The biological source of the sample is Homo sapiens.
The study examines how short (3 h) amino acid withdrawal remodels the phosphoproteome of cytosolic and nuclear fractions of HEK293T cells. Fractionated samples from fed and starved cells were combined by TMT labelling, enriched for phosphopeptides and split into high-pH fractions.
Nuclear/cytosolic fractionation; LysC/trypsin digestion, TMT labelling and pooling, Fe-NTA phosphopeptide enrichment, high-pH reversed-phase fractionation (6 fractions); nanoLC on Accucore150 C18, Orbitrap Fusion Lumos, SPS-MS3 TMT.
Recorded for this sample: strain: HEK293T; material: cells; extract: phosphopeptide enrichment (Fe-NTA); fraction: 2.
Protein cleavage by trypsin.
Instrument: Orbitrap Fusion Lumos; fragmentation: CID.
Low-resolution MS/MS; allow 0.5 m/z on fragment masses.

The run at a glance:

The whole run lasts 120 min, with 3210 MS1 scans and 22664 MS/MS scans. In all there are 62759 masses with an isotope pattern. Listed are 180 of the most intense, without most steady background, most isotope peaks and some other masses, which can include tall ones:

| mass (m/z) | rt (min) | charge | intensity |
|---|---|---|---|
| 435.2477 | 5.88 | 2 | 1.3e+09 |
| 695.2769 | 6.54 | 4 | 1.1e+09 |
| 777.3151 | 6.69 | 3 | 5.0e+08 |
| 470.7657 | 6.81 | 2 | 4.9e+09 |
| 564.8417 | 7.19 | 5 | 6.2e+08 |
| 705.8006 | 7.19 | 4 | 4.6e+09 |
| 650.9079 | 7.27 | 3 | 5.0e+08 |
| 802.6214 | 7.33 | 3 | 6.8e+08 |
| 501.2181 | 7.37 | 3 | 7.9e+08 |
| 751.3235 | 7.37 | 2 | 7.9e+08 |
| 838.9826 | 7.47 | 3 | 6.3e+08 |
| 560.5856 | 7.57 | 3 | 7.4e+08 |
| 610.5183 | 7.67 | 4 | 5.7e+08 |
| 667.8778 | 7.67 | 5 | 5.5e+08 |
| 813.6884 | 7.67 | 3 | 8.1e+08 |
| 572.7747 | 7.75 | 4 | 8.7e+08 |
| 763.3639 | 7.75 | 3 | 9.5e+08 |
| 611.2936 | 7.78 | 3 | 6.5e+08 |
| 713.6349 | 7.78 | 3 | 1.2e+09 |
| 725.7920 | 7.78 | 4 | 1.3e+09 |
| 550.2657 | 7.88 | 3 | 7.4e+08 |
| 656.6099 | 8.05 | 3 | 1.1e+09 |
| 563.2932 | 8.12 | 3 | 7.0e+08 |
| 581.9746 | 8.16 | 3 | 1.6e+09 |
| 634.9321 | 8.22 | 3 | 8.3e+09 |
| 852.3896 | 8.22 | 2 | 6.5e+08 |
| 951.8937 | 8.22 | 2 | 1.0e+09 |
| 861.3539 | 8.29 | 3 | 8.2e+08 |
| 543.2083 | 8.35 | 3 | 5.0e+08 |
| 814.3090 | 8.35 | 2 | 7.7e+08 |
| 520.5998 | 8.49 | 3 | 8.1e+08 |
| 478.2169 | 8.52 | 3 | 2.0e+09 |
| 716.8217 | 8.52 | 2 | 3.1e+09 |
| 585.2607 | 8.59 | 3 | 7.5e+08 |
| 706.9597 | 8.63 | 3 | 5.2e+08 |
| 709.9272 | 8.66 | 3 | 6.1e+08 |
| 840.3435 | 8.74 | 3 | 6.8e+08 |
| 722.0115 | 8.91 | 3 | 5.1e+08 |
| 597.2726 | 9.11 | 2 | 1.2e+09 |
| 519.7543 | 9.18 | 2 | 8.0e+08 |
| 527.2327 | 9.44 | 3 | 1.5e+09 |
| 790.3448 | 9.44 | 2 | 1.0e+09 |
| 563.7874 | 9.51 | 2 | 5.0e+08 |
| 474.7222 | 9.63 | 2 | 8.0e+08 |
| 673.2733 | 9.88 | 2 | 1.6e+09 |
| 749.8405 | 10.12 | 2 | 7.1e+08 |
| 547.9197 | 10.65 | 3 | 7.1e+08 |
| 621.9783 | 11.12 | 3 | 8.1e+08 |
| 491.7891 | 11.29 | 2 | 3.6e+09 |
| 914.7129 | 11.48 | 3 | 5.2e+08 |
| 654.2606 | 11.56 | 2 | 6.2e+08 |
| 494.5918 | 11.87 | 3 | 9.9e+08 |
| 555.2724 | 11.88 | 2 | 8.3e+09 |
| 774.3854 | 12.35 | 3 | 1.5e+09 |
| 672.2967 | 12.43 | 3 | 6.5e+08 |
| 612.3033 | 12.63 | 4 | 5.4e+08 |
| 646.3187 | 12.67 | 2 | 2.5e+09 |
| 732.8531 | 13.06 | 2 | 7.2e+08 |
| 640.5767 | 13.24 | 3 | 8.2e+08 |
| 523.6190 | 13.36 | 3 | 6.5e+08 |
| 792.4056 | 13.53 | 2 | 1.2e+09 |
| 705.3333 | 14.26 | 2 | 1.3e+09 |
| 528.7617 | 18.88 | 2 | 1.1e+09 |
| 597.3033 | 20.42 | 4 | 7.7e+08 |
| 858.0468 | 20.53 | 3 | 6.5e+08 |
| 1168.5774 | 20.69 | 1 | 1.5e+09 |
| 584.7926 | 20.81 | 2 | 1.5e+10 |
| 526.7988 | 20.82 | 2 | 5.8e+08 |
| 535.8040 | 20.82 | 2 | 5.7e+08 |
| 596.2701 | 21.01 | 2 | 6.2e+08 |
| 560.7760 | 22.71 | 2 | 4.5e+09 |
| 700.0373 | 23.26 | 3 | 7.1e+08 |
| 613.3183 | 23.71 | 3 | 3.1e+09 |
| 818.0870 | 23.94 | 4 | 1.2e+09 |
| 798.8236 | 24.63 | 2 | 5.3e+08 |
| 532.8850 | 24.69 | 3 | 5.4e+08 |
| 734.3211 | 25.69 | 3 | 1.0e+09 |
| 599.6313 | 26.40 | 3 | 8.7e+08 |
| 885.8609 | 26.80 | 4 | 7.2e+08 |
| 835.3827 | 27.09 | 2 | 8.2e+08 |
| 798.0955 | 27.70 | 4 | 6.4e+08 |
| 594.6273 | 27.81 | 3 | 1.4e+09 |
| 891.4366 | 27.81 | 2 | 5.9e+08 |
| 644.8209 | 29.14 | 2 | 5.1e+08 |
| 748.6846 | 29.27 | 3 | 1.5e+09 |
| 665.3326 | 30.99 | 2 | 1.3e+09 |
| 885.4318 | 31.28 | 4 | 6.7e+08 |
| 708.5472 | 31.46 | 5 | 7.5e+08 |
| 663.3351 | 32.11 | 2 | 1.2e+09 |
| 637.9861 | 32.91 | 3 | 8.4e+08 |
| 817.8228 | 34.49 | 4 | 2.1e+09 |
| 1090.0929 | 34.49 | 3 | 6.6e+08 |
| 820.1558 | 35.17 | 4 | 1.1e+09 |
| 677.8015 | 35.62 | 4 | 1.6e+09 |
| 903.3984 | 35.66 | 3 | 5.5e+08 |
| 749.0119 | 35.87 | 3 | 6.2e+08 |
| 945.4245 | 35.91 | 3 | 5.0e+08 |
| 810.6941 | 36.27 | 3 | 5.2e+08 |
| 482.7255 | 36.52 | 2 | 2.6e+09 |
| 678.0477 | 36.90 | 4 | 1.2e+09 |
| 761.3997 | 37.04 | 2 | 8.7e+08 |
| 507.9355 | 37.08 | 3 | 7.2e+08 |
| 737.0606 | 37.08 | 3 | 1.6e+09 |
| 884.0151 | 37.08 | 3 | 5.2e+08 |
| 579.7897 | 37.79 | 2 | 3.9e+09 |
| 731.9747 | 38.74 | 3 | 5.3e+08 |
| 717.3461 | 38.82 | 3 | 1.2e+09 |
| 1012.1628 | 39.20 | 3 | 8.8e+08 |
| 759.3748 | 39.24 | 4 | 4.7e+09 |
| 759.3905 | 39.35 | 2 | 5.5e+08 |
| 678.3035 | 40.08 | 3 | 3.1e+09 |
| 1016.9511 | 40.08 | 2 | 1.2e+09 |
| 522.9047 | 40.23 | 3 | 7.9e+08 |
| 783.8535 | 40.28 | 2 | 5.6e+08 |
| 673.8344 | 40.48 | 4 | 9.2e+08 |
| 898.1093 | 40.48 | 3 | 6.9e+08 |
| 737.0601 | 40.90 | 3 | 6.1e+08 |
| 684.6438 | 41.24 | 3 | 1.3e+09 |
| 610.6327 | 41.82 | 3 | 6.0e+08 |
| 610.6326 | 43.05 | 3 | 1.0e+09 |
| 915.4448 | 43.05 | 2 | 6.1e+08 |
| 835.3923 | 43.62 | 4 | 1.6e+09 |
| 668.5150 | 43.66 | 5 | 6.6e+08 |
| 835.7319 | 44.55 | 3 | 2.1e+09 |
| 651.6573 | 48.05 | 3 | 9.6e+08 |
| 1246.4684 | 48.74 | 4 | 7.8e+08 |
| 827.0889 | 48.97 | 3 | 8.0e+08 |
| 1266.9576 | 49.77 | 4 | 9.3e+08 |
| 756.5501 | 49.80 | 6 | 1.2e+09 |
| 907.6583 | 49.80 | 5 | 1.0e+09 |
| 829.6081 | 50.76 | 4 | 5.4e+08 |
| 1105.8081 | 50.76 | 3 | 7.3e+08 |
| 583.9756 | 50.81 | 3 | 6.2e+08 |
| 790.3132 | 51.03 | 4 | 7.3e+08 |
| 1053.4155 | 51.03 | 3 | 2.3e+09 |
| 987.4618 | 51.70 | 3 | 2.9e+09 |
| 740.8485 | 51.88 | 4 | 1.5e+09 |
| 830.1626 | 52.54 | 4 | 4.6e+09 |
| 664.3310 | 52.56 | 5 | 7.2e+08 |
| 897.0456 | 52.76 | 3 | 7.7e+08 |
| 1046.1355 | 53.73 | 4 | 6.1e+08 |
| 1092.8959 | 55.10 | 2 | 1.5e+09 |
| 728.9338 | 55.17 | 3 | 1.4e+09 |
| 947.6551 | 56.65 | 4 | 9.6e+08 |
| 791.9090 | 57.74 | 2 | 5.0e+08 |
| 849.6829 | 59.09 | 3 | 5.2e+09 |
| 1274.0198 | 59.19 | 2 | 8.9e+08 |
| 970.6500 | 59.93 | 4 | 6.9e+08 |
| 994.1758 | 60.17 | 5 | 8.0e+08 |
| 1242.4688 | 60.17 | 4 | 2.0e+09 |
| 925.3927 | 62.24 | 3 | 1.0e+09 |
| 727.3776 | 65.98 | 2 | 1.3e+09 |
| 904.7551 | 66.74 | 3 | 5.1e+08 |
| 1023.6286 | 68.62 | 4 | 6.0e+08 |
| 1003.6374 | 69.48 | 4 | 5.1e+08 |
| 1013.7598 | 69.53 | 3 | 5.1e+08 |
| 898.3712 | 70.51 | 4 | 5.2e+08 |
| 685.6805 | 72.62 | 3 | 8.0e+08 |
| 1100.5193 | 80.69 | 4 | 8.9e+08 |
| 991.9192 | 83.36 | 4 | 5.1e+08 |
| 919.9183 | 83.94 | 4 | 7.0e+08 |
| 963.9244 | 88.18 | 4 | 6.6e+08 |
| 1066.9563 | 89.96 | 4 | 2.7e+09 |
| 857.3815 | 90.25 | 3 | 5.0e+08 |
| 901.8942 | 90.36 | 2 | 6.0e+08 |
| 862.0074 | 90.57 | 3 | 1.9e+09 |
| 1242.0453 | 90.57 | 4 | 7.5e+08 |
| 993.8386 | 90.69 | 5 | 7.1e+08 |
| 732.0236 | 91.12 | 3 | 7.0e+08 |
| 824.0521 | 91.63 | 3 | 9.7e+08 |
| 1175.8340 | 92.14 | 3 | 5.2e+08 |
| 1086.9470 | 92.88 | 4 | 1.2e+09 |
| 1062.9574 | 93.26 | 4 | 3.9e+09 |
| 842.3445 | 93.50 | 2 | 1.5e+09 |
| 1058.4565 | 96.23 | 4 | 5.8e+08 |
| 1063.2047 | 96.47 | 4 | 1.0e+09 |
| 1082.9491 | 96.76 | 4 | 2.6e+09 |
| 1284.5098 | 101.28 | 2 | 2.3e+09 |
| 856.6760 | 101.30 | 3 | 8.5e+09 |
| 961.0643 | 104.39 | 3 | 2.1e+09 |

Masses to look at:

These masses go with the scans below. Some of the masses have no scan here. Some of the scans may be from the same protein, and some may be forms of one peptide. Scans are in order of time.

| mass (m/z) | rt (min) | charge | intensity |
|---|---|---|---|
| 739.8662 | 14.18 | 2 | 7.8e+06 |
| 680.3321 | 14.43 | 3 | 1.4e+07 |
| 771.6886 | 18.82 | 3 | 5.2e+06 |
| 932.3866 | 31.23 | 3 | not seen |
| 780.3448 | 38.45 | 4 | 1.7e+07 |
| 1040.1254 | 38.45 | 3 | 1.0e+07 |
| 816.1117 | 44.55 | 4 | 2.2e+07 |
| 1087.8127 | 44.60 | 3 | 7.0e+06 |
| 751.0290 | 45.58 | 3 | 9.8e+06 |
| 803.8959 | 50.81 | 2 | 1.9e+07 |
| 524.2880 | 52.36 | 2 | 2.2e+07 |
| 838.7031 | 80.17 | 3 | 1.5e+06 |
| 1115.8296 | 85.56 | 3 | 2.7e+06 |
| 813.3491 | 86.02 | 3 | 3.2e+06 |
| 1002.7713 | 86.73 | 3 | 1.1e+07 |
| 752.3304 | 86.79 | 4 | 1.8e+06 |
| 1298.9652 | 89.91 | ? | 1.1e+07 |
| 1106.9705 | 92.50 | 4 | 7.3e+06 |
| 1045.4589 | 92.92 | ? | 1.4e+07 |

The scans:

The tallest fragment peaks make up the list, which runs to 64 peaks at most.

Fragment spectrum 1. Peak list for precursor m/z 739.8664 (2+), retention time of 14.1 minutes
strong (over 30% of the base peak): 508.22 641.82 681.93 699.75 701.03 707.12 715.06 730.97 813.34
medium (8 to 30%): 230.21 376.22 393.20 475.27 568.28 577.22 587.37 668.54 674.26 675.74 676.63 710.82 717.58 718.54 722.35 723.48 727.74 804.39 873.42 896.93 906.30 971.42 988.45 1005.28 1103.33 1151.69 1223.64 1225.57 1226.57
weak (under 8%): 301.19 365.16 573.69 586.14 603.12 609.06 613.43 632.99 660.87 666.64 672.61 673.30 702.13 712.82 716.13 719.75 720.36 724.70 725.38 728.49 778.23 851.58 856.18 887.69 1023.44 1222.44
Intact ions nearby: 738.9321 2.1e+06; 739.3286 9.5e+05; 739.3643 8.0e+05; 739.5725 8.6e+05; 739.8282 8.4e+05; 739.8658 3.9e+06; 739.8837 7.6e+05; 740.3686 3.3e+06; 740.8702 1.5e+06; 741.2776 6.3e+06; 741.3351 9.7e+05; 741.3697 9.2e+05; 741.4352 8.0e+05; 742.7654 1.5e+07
Best hit: (+229.16)-YDS(+79.97)SNQVK(+229.16)
Estimated probability: 0.95
Protein: Methyl-CpG-binding domain protein 3 (MBD3, O95983)
Annotated peaks: a1 = 365.16, y1 = 376.22, b1 = 393.20, y2 = 475.27, b2 = 508.22, b3-H3PO4 = 577.22, prec-H2O²⁺ = 730.97, b5-H3PO4 = 778.23, y5 = 804.39, y6-H3PO4 = 873.42, b6-H3PO4 = 906.30, y6 = 971.42, y7-H3PO4 = 988.45, b7 = 1103.33

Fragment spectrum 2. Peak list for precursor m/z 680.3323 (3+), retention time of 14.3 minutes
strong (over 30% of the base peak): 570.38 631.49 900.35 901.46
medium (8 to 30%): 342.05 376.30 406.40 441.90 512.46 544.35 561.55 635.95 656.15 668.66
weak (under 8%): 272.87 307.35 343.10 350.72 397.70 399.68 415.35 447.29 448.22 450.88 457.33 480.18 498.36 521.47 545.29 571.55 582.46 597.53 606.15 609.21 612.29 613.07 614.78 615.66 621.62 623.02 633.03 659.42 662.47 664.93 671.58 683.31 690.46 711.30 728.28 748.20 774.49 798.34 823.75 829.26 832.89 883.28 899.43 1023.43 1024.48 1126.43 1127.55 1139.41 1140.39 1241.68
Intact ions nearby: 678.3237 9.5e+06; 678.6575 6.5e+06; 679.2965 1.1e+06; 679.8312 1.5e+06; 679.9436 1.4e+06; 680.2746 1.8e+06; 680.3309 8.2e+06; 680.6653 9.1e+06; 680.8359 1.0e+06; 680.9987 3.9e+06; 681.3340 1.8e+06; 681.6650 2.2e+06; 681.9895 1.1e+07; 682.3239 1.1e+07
Best hit: (+229.16)-VNNGNTAPEDSS(+79.97)PAK(+229.16)
Estimated probability: 0.90
Not ruled out: (+229.16)-VNNGNTAPEDS(+79.97)SPAK(+229.16), probability 0.05
Protein: Poly [ADP-ribose] polymerase 2 (PARP2, Q9UGN5)
Annotated peaks, taking the likeliest candidate: y4-H3PO4²⁺ = 307.35, y1 = 376.30, y5²⁺ = 399.68, b7-H2O²⁺ = 441.90, y2 = 447.29, b7²⁺ = 450.88, y6²⁺ = 457.33, y3 = 544.35, y3 iso1 = 545.29, y8-H2O²⁺ or y8-NH3²⁺ = 561.55, y8²⁺ = 570.38, y10²⁺ or b11-H2O²⁺ = 656.15, b5 = 728.28, y5 = 798.34, b6 = 829.26, b7 = 900.35, b7 iso1 = 901.46, b9 = 1126.43, b9 iso1 = 1127.55, y8 = 1139.41, y8 iso1 = 1140.39

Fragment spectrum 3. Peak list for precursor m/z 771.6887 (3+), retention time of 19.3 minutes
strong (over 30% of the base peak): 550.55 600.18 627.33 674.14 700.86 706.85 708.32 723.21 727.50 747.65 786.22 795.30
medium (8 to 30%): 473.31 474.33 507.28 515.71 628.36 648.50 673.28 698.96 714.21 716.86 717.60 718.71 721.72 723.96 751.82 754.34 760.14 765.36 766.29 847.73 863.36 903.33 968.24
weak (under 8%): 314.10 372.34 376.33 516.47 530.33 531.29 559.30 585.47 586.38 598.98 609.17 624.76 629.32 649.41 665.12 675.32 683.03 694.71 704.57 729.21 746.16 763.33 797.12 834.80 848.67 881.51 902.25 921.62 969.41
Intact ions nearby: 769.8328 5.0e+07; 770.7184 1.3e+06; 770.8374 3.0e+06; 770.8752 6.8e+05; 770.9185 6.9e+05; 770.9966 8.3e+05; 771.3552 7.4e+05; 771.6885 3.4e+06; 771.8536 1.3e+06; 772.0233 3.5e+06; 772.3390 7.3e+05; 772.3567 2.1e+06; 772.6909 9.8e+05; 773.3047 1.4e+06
Best hit: (+229.16)-AHS(+79.97)PAEGASVESSS(+79.97)PGPK(+229.16)
Estimated probability: 0.70
Not ruled out: (+229.16)-AHS(+79.97)PAEGASVESS(+79.97)SPGPK(+229.16), probability 0.25
Protein: Folliculin (FLCN, Q8NFG4)
Annotated peaks, taking the likeliest candidate: y1 = 376.33, y2 = 473.31, y2 iso1 = 474.33, b3-H3PO4 = 507.28, b8²⁺ = 515.71, y3 = 530.33, b9²⁺ = 559.30, y9²⁺ = 598.98, y4 = 627.33, y4 iso1 = 628.36, b11²⁺ = 673.28, b12²⁺ = 716.86, b13²⁺ = 760.14, b14-H3PO4²⁺ = 795.30, y6-H2O = 863.36, y6 = 881.51, b6 = 902.25, y7 = 968.24

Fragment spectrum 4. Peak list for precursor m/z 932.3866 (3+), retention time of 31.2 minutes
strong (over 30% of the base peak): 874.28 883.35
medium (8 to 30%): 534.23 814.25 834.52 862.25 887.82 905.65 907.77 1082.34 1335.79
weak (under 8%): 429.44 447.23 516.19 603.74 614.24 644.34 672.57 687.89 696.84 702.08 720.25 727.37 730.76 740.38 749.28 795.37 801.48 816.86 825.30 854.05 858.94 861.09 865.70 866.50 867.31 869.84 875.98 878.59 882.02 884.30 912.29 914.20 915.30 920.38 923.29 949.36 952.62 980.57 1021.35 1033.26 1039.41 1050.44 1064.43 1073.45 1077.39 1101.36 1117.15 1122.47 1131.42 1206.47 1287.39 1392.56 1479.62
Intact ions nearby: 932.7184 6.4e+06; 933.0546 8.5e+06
Best hit: (+229.16)-GTMDDISQEEGSS(+79.97)QGEDSVSGSQR
Estimated probability: 0.85
Not ruled out: (+229.16)-GTMDDISQEEGS(+79.97)SQGEDSVSGSQR, probability 0.05
Protein: Structural maintenance of chromosomes protein 1A (SMC1A, Q14683)
Annotated peaks, taking the likeliest candidate: y4 = 447.23, y5-H2O = 516.19, y5 = 534.23, y7 = 720.25, y14²⁺ = 730.76, b12²⁺ = 740.38, b5 = 749.28, y15²⁺ = 795.37, b6 = 862.25, b15-H3PO4²⁺ = 867.31, b14²⁺ = 887.82, b15-H2O²⁺ or b15-NH3²⁺ = 907.77, b7 = 949.36, y10 = 1021.35, b8 = 1077.39, b18²⁺ or b19-H3PO4²⁺ = 1082.34, b9 = 1206.47, b11 = 1392.56, b12 = 1479.62

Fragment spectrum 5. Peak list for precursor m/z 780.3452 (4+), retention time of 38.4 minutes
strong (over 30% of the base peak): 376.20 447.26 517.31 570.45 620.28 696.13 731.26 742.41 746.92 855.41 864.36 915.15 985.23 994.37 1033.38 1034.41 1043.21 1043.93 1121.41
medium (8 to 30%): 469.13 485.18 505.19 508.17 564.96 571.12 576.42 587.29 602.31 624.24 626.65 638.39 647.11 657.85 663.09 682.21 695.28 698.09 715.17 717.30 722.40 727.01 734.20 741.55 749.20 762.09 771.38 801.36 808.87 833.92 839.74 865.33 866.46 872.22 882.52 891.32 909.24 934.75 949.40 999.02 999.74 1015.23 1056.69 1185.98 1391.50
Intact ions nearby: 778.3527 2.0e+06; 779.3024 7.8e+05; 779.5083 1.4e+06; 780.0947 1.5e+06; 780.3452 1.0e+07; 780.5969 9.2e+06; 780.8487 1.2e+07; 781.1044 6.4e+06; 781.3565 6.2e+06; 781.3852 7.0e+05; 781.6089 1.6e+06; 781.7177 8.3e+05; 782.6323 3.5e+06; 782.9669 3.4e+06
Best hit: (+229.16)-QENS(+79.97)SNSS(+79.97)PAPEPNSAVPSDGTEAK(+229.16)
Estimated probability: 0.35
Not ruled out: (+229.16)-QENSS(+79.97)NSS(+79.97)PAPEPNSAVPSDGTEAK(+229.16), probability 0.25; (+229.16)-QENSSNS(+79.97)S(+79.97)PAPEPNSAVPSDGTEAK(+229.16), probability 0.15; (+229.16)-QENS(+79.97)SNS(+79.97)SPAPEPNSAVPSDGTEAK(+229.16), probability 0.10
Protein: B-cell CLL/lymphoma 7 protein family member A (BCL7A, Q4VC05), if the peptide is right
Annotated peaks, taking the likeliest candidate: y1 = 376.20, y2 = 447.26, b2-H2O or y7²⁺ = 469.13, y8²⁺ = 517.31, y3 = 576.42, y10²⁺ = 602.31, y5-NH3 = 717.30, y5 = 734.20, b13-H3PO4²⁺ = 808.87, b5 = 855.41, y15²⁺ = 864.36, b15-H3PO4²⁺ = 909.24, b14²⁺ = 915.15, b15-H2O²⁺ = 949.40, b16²⁺ or b17-H3PO4²⁺ = 994.37, y8 = 1033.38, y8 iso1 = 1034.41, b17²⁺ or b18-H3PO4²⁺ = 1043.21, b10 = 1391.50

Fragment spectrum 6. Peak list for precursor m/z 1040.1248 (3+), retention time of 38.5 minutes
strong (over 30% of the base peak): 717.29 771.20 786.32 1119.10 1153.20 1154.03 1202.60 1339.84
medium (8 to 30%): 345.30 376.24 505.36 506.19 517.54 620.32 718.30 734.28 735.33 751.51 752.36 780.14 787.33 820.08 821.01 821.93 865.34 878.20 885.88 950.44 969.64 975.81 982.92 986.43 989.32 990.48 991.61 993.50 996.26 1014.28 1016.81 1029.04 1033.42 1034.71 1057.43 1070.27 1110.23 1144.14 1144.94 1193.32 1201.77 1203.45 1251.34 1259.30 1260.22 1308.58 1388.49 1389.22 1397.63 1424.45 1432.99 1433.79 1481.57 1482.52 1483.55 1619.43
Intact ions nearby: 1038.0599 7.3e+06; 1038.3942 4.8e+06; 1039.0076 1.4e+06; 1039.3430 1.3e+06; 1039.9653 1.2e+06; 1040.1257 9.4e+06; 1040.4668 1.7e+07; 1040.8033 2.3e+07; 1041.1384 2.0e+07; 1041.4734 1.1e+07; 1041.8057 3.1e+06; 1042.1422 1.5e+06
Best hit: (+229.16)-QENS(+79.97)SNSS(+79.97)PAPEPNSAVPSDGTEAK(+229.16)
Estimated probability: 0.25
Not ruled out: (+229.16)-QENSS(+79.97)NSS(+79.97)PAPEPNSAVPSDGTEAK(+229.16), probability 0.25; (+229.16)-QENSSNS(+79.97)S(+79.97)PAPEPNSAVPSDGTEAK(+229.16), probability 0.15
Protein: B-cell CLL/lymphoma 7 protein family member A (BCL7A, Q4VC05), if the peptide is right
Annotated peaks, taking the likeliest candidate: y1 = 376.24, y8²⁺ = 517.54, y5 = 734.28, y13²⁺ = 751.51, y8 = 1033.42, b20-H3PO4²⁺ = 1144.14, b20²⁺ = 1193.32

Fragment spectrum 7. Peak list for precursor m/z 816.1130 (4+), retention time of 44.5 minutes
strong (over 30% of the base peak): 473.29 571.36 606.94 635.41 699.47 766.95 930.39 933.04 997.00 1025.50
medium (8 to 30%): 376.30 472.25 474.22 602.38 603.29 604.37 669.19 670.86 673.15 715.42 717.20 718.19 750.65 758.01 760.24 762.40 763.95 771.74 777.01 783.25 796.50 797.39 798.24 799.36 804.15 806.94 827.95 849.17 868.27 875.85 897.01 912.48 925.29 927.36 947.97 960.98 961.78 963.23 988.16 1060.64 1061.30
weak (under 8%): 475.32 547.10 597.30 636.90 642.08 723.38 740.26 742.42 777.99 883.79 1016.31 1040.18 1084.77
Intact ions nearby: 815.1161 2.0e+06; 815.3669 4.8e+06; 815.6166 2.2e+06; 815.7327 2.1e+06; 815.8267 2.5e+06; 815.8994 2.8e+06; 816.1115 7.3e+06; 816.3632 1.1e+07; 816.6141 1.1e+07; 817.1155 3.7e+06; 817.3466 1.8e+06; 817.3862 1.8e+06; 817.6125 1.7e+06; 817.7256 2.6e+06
Best hit: (+42.01)-AESGESGGPPGS(+79.97)QDSAAGAEGAGAPAAAASAEPK(+229.16)
Estimated probability: 0.40
Not ruled out: (+42.01)-AESGESGGPPGSQDS(+79.97)AAGAEGAGAPAAAASAEPK(+229.16), probability 0.25; (+42.01)-AES(+79.97)GESGGPPGSQDSAAGAEGAGAPAAAASAEPK(+229.16), probability 0.15; (+42.01)-AESGES(+79.97)GGPPGSQDSAAGAEGAGAPAAAASAEPK(+229.16), probability 0.10
Protein: Ubiquilin-1 (UBQLN1, Q9UMX0)
Annotated peaks, taking the likeliest candidate: y1 = 376.30, y2 = 473.29, y2 iso1 = 474.22, y10²⁺ = 571.36, y3 = 602.38, y11²⁺ = 606.94, y12²⁺ = 635.41, b7-H2O = 642.08, y13²⁺ = 670.86, y14²⁺ = 699.47, b8 = 717.20, b8 iso1 = 718.19, y5-H2O = 742.42, y5 = 760.24, y17²⁺ = 827.95, b19²⁺ = 868.27, b20-H3PO4²⁺ = 883.79, b21-H3PO4²⁺ = 912.48, b20²⁺ = 933.04, b22-H3PO4²⁺ = 947.97, b22²⁺ = 997.00, b23-H2O²⁺ = 1016.31, b23²⁺ = 1025.50

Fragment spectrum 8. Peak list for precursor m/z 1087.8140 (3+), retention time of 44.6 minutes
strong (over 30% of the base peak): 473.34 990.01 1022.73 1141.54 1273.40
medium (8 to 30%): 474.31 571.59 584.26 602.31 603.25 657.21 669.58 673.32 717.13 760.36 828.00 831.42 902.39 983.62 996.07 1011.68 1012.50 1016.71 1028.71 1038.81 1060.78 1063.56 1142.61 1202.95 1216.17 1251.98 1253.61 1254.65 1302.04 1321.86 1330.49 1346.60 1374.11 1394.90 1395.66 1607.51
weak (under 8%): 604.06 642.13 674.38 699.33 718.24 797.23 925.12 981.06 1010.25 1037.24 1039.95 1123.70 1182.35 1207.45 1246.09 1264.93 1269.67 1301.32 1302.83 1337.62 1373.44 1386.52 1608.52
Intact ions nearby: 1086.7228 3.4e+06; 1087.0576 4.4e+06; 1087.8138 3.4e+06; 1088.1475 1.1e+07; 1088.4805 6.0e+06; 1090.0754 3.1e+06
Best hit: (+42.01)-AESGESGGPPGSQDS(+79.97)AAGAEGAGAPAAAASAEPK(+229.16)
Estimated probability: 0.50
Not ruled out: (+42.01)-AESGESGGPPGS(+79.97)QDSAAGAEGAGAPAAAASAEPK(+229.16), probability 0.30; (+42.01)-AESGES(+79.97)GGPPGSQDSAAGAEGAGAPAAAASAEPK(+229.16), probability 0.05; (+42.01)-AES(+79.97)GESGGPPGSQDSAAGAEGAGAPAAAASAEPK(+229.16), probability 0.05
Protein: Ubiquilin-1 (UBQLN1, Q9UMX0)
Annotated peaks, taking the likeliest candidate: y2 = 473.34, y2 iso1 = 474.31, y3-H2O = 584.26, y3 = 602.31, b7-H2O = 642.13, y4 = 673.32, y4 iso1 = 674.38, b8 = 717.13, b8 iso1 = 718.24, y5 = 760.36, b9-NH3 = 797.23, y17²⁺ = 828.00, y6 = 831.42, y7 = 902.39, b24²⁺ or b25-H3PO4²⁺ = 1060.78, y10-H2O = 1123.70, y10 = 1141.54, y10 iso1 = 1142.61, b29-H3PO4²⁺ = 1202.95, b28²⁺ or y25-NH3²⁺ = 1216.17, b30-H3PO4²⁺ = 1246.09, b29²⁺ = 1251.98, y12 = 1269.67, y26²⁺ = 1273.40, y27²⁺ = 1302.04, b31²⁺ or y28²⁺ = 1330.49, y29²⁺ = 1374.11, b32²⁺ or b33-H3PO4²⁺ = 1394.90, b17 = 1607.51, b17 iso1 = 1608.52

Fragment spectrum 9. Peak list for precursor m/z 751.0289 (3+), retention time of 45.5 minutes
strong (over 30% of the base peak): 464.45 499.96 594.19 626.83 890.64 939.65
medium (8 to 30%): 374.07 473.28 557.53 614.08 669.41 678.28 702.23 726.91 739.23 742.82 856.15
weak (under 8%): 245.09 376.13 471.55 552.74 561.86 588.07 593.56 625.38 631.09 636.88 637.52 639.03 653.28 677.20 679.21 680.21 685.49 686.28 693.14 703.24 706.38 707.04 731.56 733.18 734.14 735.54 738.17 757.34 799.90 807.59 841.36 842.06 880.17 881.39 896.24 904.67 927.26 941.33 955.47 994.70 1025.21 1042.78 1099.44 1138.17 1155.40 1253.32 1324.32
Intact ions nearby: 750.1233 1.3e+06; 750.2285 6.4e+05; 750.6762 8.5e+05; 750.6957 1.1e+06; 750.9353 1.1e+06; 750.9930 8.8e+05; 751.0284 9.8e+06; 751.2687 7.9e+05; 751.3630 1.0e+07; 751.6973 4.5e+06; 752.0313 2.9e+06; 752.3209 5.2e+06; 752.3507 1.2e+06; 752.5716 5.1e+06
Best hit: (+229.16)-RSS(+79.97)SLSDGGDAGLVPS(+79.97)K(+229.16)
Estimated probability: 0.35
Not ruled out: (+229.16)-RSSS(+79.97)LSDGGDAGLVPS(+79.97)K(+229.16), probability 0.35; (+229.16)-RS(+79.97)SSLSDGGDAGLVPS(+79.97)K(+229.16), probability 0.15; (+229.16)-RSSSLS(+79.97)DGGDAGLVPS(+79.97)K(+229.16), probability 0.05
Protein: Immediate early response gene 2 protein (IER2, Q9BTL4)
Annotated peaks, taking the likeliest candidate: y1 = 376.13, b6²⁺ = 464.45, b2 = 473.28, y11-H3PO4²⁺ = 614.08, y12²⁺ = 706.38, y4 = 739.23, b6 = 927.26, b8 = 1099.44

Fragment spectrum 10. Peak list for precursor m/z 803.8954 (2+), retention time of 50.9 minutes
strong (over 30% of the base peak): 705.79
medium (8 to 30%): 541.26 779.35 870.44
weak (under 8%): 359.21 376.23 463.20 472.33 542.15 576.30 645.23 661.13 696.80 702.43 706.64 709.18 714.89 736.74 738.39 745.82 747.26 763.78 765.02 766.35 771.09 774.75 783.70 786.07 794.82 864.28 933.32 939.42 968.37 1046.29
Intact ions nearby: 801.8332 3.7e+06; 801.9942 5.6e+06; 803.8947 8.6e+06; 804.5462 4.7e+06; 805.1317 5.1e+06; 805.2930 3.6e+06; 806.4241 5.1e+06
Best hit: (+229.16)-ELS(+79.97)PAGS(+79.97)ISK(+229.16)
Estimated probability: 0.98
Protein: Poly(A)-specific ribonuclease PARN (PARN, O95453)
Annotated peaks: y2 = 463.20, b3-H3PO4 = 541.26, b3-H3PO4 iso1 = 542.15, y5-H3PO4 = 702.43, b6-H3PO4 = 766.35, a5 = 779.35, y7-H3PO4 = 870.44, b7-H3PO4 = 933.32, y7 = 968.37, b8-H3PO4 = 1046.29

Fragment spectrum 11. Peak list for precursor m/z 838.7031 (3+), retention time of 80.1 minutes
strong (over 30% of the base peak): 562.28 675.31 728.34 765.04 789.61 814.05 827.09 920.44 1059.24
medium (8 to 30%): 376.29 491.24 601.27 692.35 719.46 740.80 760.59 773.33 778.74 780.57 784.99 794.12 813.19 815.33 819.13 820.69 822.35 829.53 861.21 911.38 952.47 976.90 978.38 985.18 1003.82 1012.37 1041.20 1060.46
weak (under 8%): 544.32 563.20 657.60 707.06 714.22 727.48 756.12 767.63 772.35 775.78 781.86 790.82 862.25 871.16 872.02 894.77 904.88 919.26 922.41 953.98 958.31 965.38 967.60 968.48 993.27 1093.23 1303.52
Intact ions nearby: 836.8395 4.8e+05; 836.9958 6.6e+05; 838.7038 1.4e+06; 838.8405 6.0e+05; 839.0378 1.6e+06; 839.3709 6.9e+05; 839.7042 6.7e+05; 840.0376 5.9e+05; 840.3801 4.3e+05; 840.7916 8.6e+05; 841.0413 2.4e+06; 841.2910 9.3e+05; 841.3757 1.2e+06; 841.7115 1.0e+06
Best hit: (+229.16)-ES(+79.97)SDDDTPFDGSNYLADK(+229.16)
Estimated probability: 0.40
Not ruled out: (+229.16)-ESS(+79.97)DDDTPFDGSNYLADK(+229.16), probability 0.35; (+229.16)-ESSDDDT(+79.97)PFDGSNYLADK(+229.16), probability 0.20
Protein: C-myc promoter-binding protein (DENND4A, Q7Z401)
Annotated peaks, taking the likeliest candidate: y1 = 376.29, y2 = 491.24, y3-H2O = 544.32, y3 = 562.28, y3 iso1 = 563.20, y4 = 675.31, y11-H2O²⁺ = 719.46, y11²⁺ or b4 = 728.34, y12²⁺ = 778.74, b12²⁺ = 781.86, b13-H3PO4²⁺ = 789.61, a5 = 815.33, b14-H2O²⁺ = 911.38, b14²⁺ = 920.44, y6 = 952.47, b6 = 958.31, b15²⁺ = 976.90, b16²⁺ = 1012.37, b7-H2O = 1041.20, b7 = 1059.24, b9 = 1303.52

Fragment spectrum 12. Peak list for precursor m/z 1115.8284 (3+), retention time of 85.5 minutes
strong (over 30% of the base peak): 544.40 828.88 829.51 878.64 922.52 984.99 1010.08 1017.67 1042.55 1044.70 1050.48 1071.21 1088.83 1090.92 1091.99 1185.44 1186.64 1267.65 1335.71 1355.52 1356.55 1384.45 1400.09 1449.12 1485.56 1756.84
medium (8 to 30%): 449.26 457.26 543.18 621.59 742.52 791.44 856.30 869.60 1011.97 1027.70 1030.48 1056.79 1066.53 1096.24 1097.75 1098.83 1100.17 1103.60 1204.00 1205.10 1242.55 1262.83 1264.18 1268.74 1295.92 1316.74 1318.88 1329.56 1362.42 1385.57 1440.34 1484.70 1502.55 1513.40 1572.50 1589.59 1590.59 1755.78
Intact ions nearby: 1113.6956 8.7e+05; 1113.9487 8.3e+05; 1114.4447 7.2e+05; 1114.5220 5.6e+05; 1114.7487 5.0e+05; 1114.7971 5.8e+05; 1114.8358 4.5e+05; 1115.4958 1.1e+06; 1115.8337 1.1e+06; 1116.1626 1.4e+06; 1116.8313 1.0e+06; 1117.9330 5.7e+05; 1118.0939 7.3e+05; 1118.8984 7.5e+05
Best hit: (+229.16)-NLSPSQEEAGLEDGVSGEIS(+79.97)DTELEQTDS
Estimated probability: 0.65
Not ruled out: (+229.16)-NLSPSQEEAGLEDGVSGEISDT(+79.97)ELEQTDS, probability 0.20
Protein: Poly(A)-specific ribonuclease PARN (PARN, O95453)
Annotated peaks, taking the likeliest candidate: b2 = 457.26, b3 = 544.40, b14²⁺ = 828.88, b6 = 856.30, b15-H2O²⁺ = 869.60, b15²⁺ = 878.64, y8 = 922.52, b9 = 1185.44, b9 iso1 = 1186.64, b10 = 1242.55, b22²⁺ = 1262.83, b11 = 1355.52, b11 iso1 = 1356.55, b24²⁺ = 1384.45, b25-H3PO4²⁺ = 1400.09, b25²⁺ = 1449.12, b12 = 1484.70, y14 = 1590.59, b15 = 1755.78, b15 iso1 = 1756.84

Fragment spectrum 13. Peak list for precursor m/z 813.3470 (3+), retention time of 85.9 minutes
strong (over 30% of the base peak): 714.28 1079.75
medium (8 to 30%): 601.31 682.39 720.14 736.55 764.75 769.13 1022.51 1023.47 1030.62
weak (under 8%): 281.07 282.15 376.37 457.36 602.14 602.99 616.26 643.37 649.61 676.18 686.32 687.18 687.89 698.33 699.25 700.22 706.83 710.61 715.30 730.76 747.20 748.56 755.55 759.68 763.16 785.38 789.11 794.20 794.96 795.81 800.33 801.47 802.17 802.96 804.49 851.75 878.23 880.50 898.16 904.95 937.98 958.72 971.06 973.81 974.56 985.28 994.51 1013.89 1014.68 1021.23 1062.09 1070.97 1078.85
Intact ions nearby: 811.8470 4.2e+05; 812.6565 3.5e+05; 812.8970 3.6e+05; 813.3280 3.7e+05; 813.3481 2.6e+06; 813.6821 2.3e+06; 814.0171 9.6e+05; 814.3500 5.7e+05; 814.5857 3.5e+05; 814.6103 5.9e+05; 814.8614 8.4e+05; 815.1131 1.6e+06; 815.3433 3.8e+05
Best hit: unassigned

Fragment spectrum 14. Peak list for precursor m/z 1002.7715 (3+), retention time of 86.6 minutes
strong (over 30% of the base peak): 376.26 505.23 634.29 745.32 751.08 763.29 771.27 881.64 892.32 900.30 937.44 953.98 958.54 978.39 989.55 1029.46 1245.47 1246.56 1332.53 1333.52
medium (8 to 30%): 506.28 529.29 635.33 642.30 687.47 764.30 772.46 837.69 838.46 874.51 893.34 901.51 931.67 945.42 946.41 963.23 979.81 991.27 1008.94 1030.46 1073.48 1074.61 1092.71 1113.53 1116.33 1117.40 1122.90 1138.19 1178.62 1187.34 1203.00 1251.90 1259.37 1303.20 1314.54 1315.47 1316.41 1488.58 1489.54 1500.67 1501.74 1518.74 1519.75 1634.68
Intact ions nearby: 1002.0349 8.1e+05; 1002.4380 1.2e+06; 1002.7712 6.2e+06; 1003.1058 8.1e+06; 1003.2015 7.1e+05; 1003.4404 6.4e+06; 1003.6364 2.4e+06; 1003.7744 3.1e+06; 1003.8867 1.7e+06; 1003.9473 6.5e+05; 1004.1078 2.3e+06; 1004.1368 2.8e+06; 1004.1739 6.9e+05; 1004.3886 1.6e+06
Best hit: (+229.16)-LADLEEESESWDNS(+79.97)EAEEEEK(+229.16)
Estimated probability: 0.98
Protein: Folliculin (FLCN, Q8NFG4)
Annotated peaks: y1 = 376.26, y2 = 505.23, y2 iso1 = 506.28, b3 = 529.29, y3 = 634.29, y3 iso1 = 635.33, b4 = 642.30, y9²⁺ = 687.47, y4 = 763.29, y4 iso1 = 764.30, b5 = 771.27, b5 iso1 = 772.46, y11²⁺ = 837.69, b13²⁺ = 874.51, y12²⁺ = 881.64, y5 = 892.32, y5 iso1 = 893.34, b6 = 900.30, y6 = 963.23, y14²⁺ = 989.55, b16-H3PO4²⁺ = 1008.94, b7 = 1029.46, b7 iso1 = 1030.46, b17-H3PO4²⁺ = 1073.48, b17-H2O²⁺ = 1113.53, b8 = 1116.33, b17²⁺ = 1122.90, b18-H3PO4²⁺ = 1138.19, b18²⁺ = 1187.34, b9 = 1245.47, b9 iso1 = 1246.56, b19²⁺ = 1251.90, y8 = 1259.37, b10-H2O = 1314.54, b10-H2O iso1 = 1315.47, b20²⁺ = 1316.41, b10 or y20²⁺ = 1332.53, y10 = 1488.58, y10 iso1 = 1489.54, b11 = 1518.74, b11 iso1 = 1519.75

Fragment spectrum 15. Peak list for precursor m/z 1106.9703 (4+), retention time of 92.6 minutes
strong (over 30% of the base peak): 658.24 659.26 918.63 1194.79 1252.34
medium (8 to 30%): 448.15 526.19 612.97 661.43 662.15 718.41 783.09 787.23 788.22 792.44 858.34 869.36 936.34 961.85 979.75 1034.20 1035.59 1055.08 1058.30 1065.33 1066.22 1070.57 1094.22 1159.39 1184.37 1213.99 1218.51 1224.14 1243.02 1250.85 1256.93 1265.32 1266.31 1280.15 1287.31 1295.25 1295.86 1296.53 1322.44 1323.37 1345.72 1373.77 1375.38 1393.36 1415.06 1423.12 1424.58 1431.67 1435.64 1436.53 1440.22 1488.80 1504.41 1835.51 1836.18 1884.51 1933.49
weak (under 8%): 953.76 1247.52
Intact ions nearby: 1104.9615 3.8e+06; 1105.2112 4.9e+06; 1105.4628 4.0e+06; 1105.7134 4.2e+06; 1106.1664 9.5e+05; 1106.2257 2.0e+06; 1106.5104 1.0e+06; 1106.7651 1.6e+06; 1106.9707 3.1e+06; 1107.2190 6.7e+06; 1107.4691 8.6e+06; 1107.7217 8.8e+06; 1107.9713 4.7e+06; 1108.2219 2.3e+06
Best hit: (+229.16)-NLS(+79.97)PSQEEAGLEDGVSGEISDTELEQTDS(+79.97)C(+57.02)AEPLSEGR
Estimated probability: 0.45
Not ruled out: (+229.16)-NLS(+79.97)PSQEEAGLEDGVSGEISDTELEQT(+79.97)DSC(+57.02)AEPLSEGR, probability 0.15; (+229.16)-NLS(+79.97)PSQEEAGLEDGVSGEISDT(+79.97)ELEQTDSC(+57.02)AEPLSEGR, probability 0.10; (+229.16)-NLS(+79.97)PSQEEAGLEDGVSGEIS(+79.97)DTELEQTDSC(+57.02)AEPLSEGR, probability 0.05
Protein: Poly(A)-specific ribonuclease PARN (PARN, O95453), if the peptide is right
Annotated peaks, taking the likeliest candidate: y4 = 448.15, b3-H3PO4 = 526.19, y6 = 658.24, y6 iso1 = 659.26, b11²⁺ = 718.41, y7 = 787.23, y7 iso1 = 788.22, y8 = 858.34, b15²⁺ = 918.63, b6 = 936.34, b7 = 1065.33, b7 iso1 = 1066.22, y20²⁺ = 1159.39, b22-H3PO4²⁺ = 1213.99, y22-H2O²⁺ = 1243.02, b9-H2O = 1247.52, y22²⁺ = 1252.34, b9 = 1265.32, b9 iso1 = 1266.31, y23²⁺ or y24-H3PO4²⁺ = 1295.86, b10 = 1322.44, b10 iso1 = 1323.37, y25²⁺ = 1373.77, b11 = 1435.64, b11 iso1 = 1436.53, b32-H3PO4²⁺ or b15 = 1835.51, b32²⁺ = 1884.51

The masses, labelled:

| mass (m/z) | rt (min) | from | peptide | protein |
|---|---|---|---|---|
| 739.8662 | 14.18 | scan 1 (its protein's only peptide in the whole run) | (+229.16)-YDS(+79.97)SNQVK(+229.16) | MBD3 (rests on one peptide) |
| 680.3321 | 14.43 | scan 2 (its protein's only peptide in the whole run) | (+229.16)-VNNGNTAPEDSS(+79.97)PAK(+229.16) (site uncertain) | PARP2 (rests on one peptide) |
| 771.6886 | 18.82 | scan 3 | (+229.16)-AHS(+79.97)PAEGASVESSS(+79.97)PGPK(+229.16) (site uncertain) | FLCN |
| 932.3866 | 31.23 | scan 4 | (+229.16)-GTMDDISQEEGSS(+79.97)QGEDSVSGSQR (site uncertain) | SMC1A |
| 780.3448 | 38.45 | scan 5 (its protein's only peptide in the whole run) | (+229.16)-QENS(+79.97)SNSS(+79.97)PAPEPNSAVPSDGTEAK(+229.16) (only a guess) | BCL7A, if the peptide is right (rests on one peptide) |
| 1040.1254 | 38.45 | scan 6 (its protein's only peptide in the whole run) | (+229.16)-QENS(+79.97)SNSS(+79.97)PAPEPNSAVPSDGTEAK(+229.16) (only a guess) | BCL7A, if the peptide is right (rests on one peptide) |
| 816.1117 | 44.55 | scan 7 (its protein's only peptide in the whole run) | (+42.01)-AESGESGGPPGS(+79.97)QDSAAGAEGAGAPAAAASAEPK(+229.16) (site uncertain) | UBQLN1 (rests on one peptide) |
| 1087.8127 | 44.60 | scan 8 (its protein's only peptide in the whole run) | (+42.01)-AESGESGGPPGSQDS(+79.97)AAGAEGAGAPAAAASAEPK(+229.16) (site uncertain) | UBQLN1 (rests on one peptide) |
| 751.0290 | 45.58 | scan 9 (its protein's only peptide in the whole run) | (+229.16)-RSS(+79.97)SLSDGGDAGLVPS(+79.97)K(+229.16) (site uncertain) | IER2 (rests on one peptide) |
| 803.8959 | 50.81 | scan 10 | (+229.16)-ELS(+79.97)PAGS(+79.97)ISK(+229.16) | PARN |
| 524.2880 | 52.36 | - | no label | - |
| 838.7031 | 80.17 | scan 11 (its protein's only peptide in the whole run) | (+229.16)-ES(+79.97)SDDDTPFDGSNYLADK(+229.16) (site uncertain) | DENND4A (rests on one peptide) |
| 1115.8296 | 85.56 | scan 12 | (+229.16)-NLSPSQEEAGLEDGVSGEIS(+79.97)DTELEQTDS (site uncertain) | PARN |
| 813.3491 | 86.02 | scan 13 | no label | - |
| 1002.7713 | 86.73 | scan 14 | (+229.16)-LADLEEESESWDNS(+79.97)EAEEEEK(+229.16) | FLCN |
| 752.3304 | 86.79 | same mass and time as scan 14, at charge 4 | (+229.16)-LADLEEESESWDNS(+79.97)EAEEEEK(+229.16) | FLCN |
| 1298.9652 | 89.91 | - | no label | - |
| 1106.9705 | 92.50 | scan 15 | (+229.16)-NLS(+79.97)PSQEEAGLEDGVSGEISDTELEQTDS(+79.97)C(+57.02)AEPLSEGR (only a guess) | PARN, if the peptide is right |
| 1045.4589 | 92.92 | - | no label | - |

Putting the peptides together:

- Scans 3 and 14: 2 peptides of Folliculin (FLCN, Q8NFG4). These scans cover residues 60-77 and 289-309 of its 579 residues.
- Scans 10 and 12: 2 peptides of Poly(A)-specific ribonuclease PARN (PARN, O95453). These scans cover residues 568-596 and 617-626 of its 639 residues. Scan 15 may belong here too.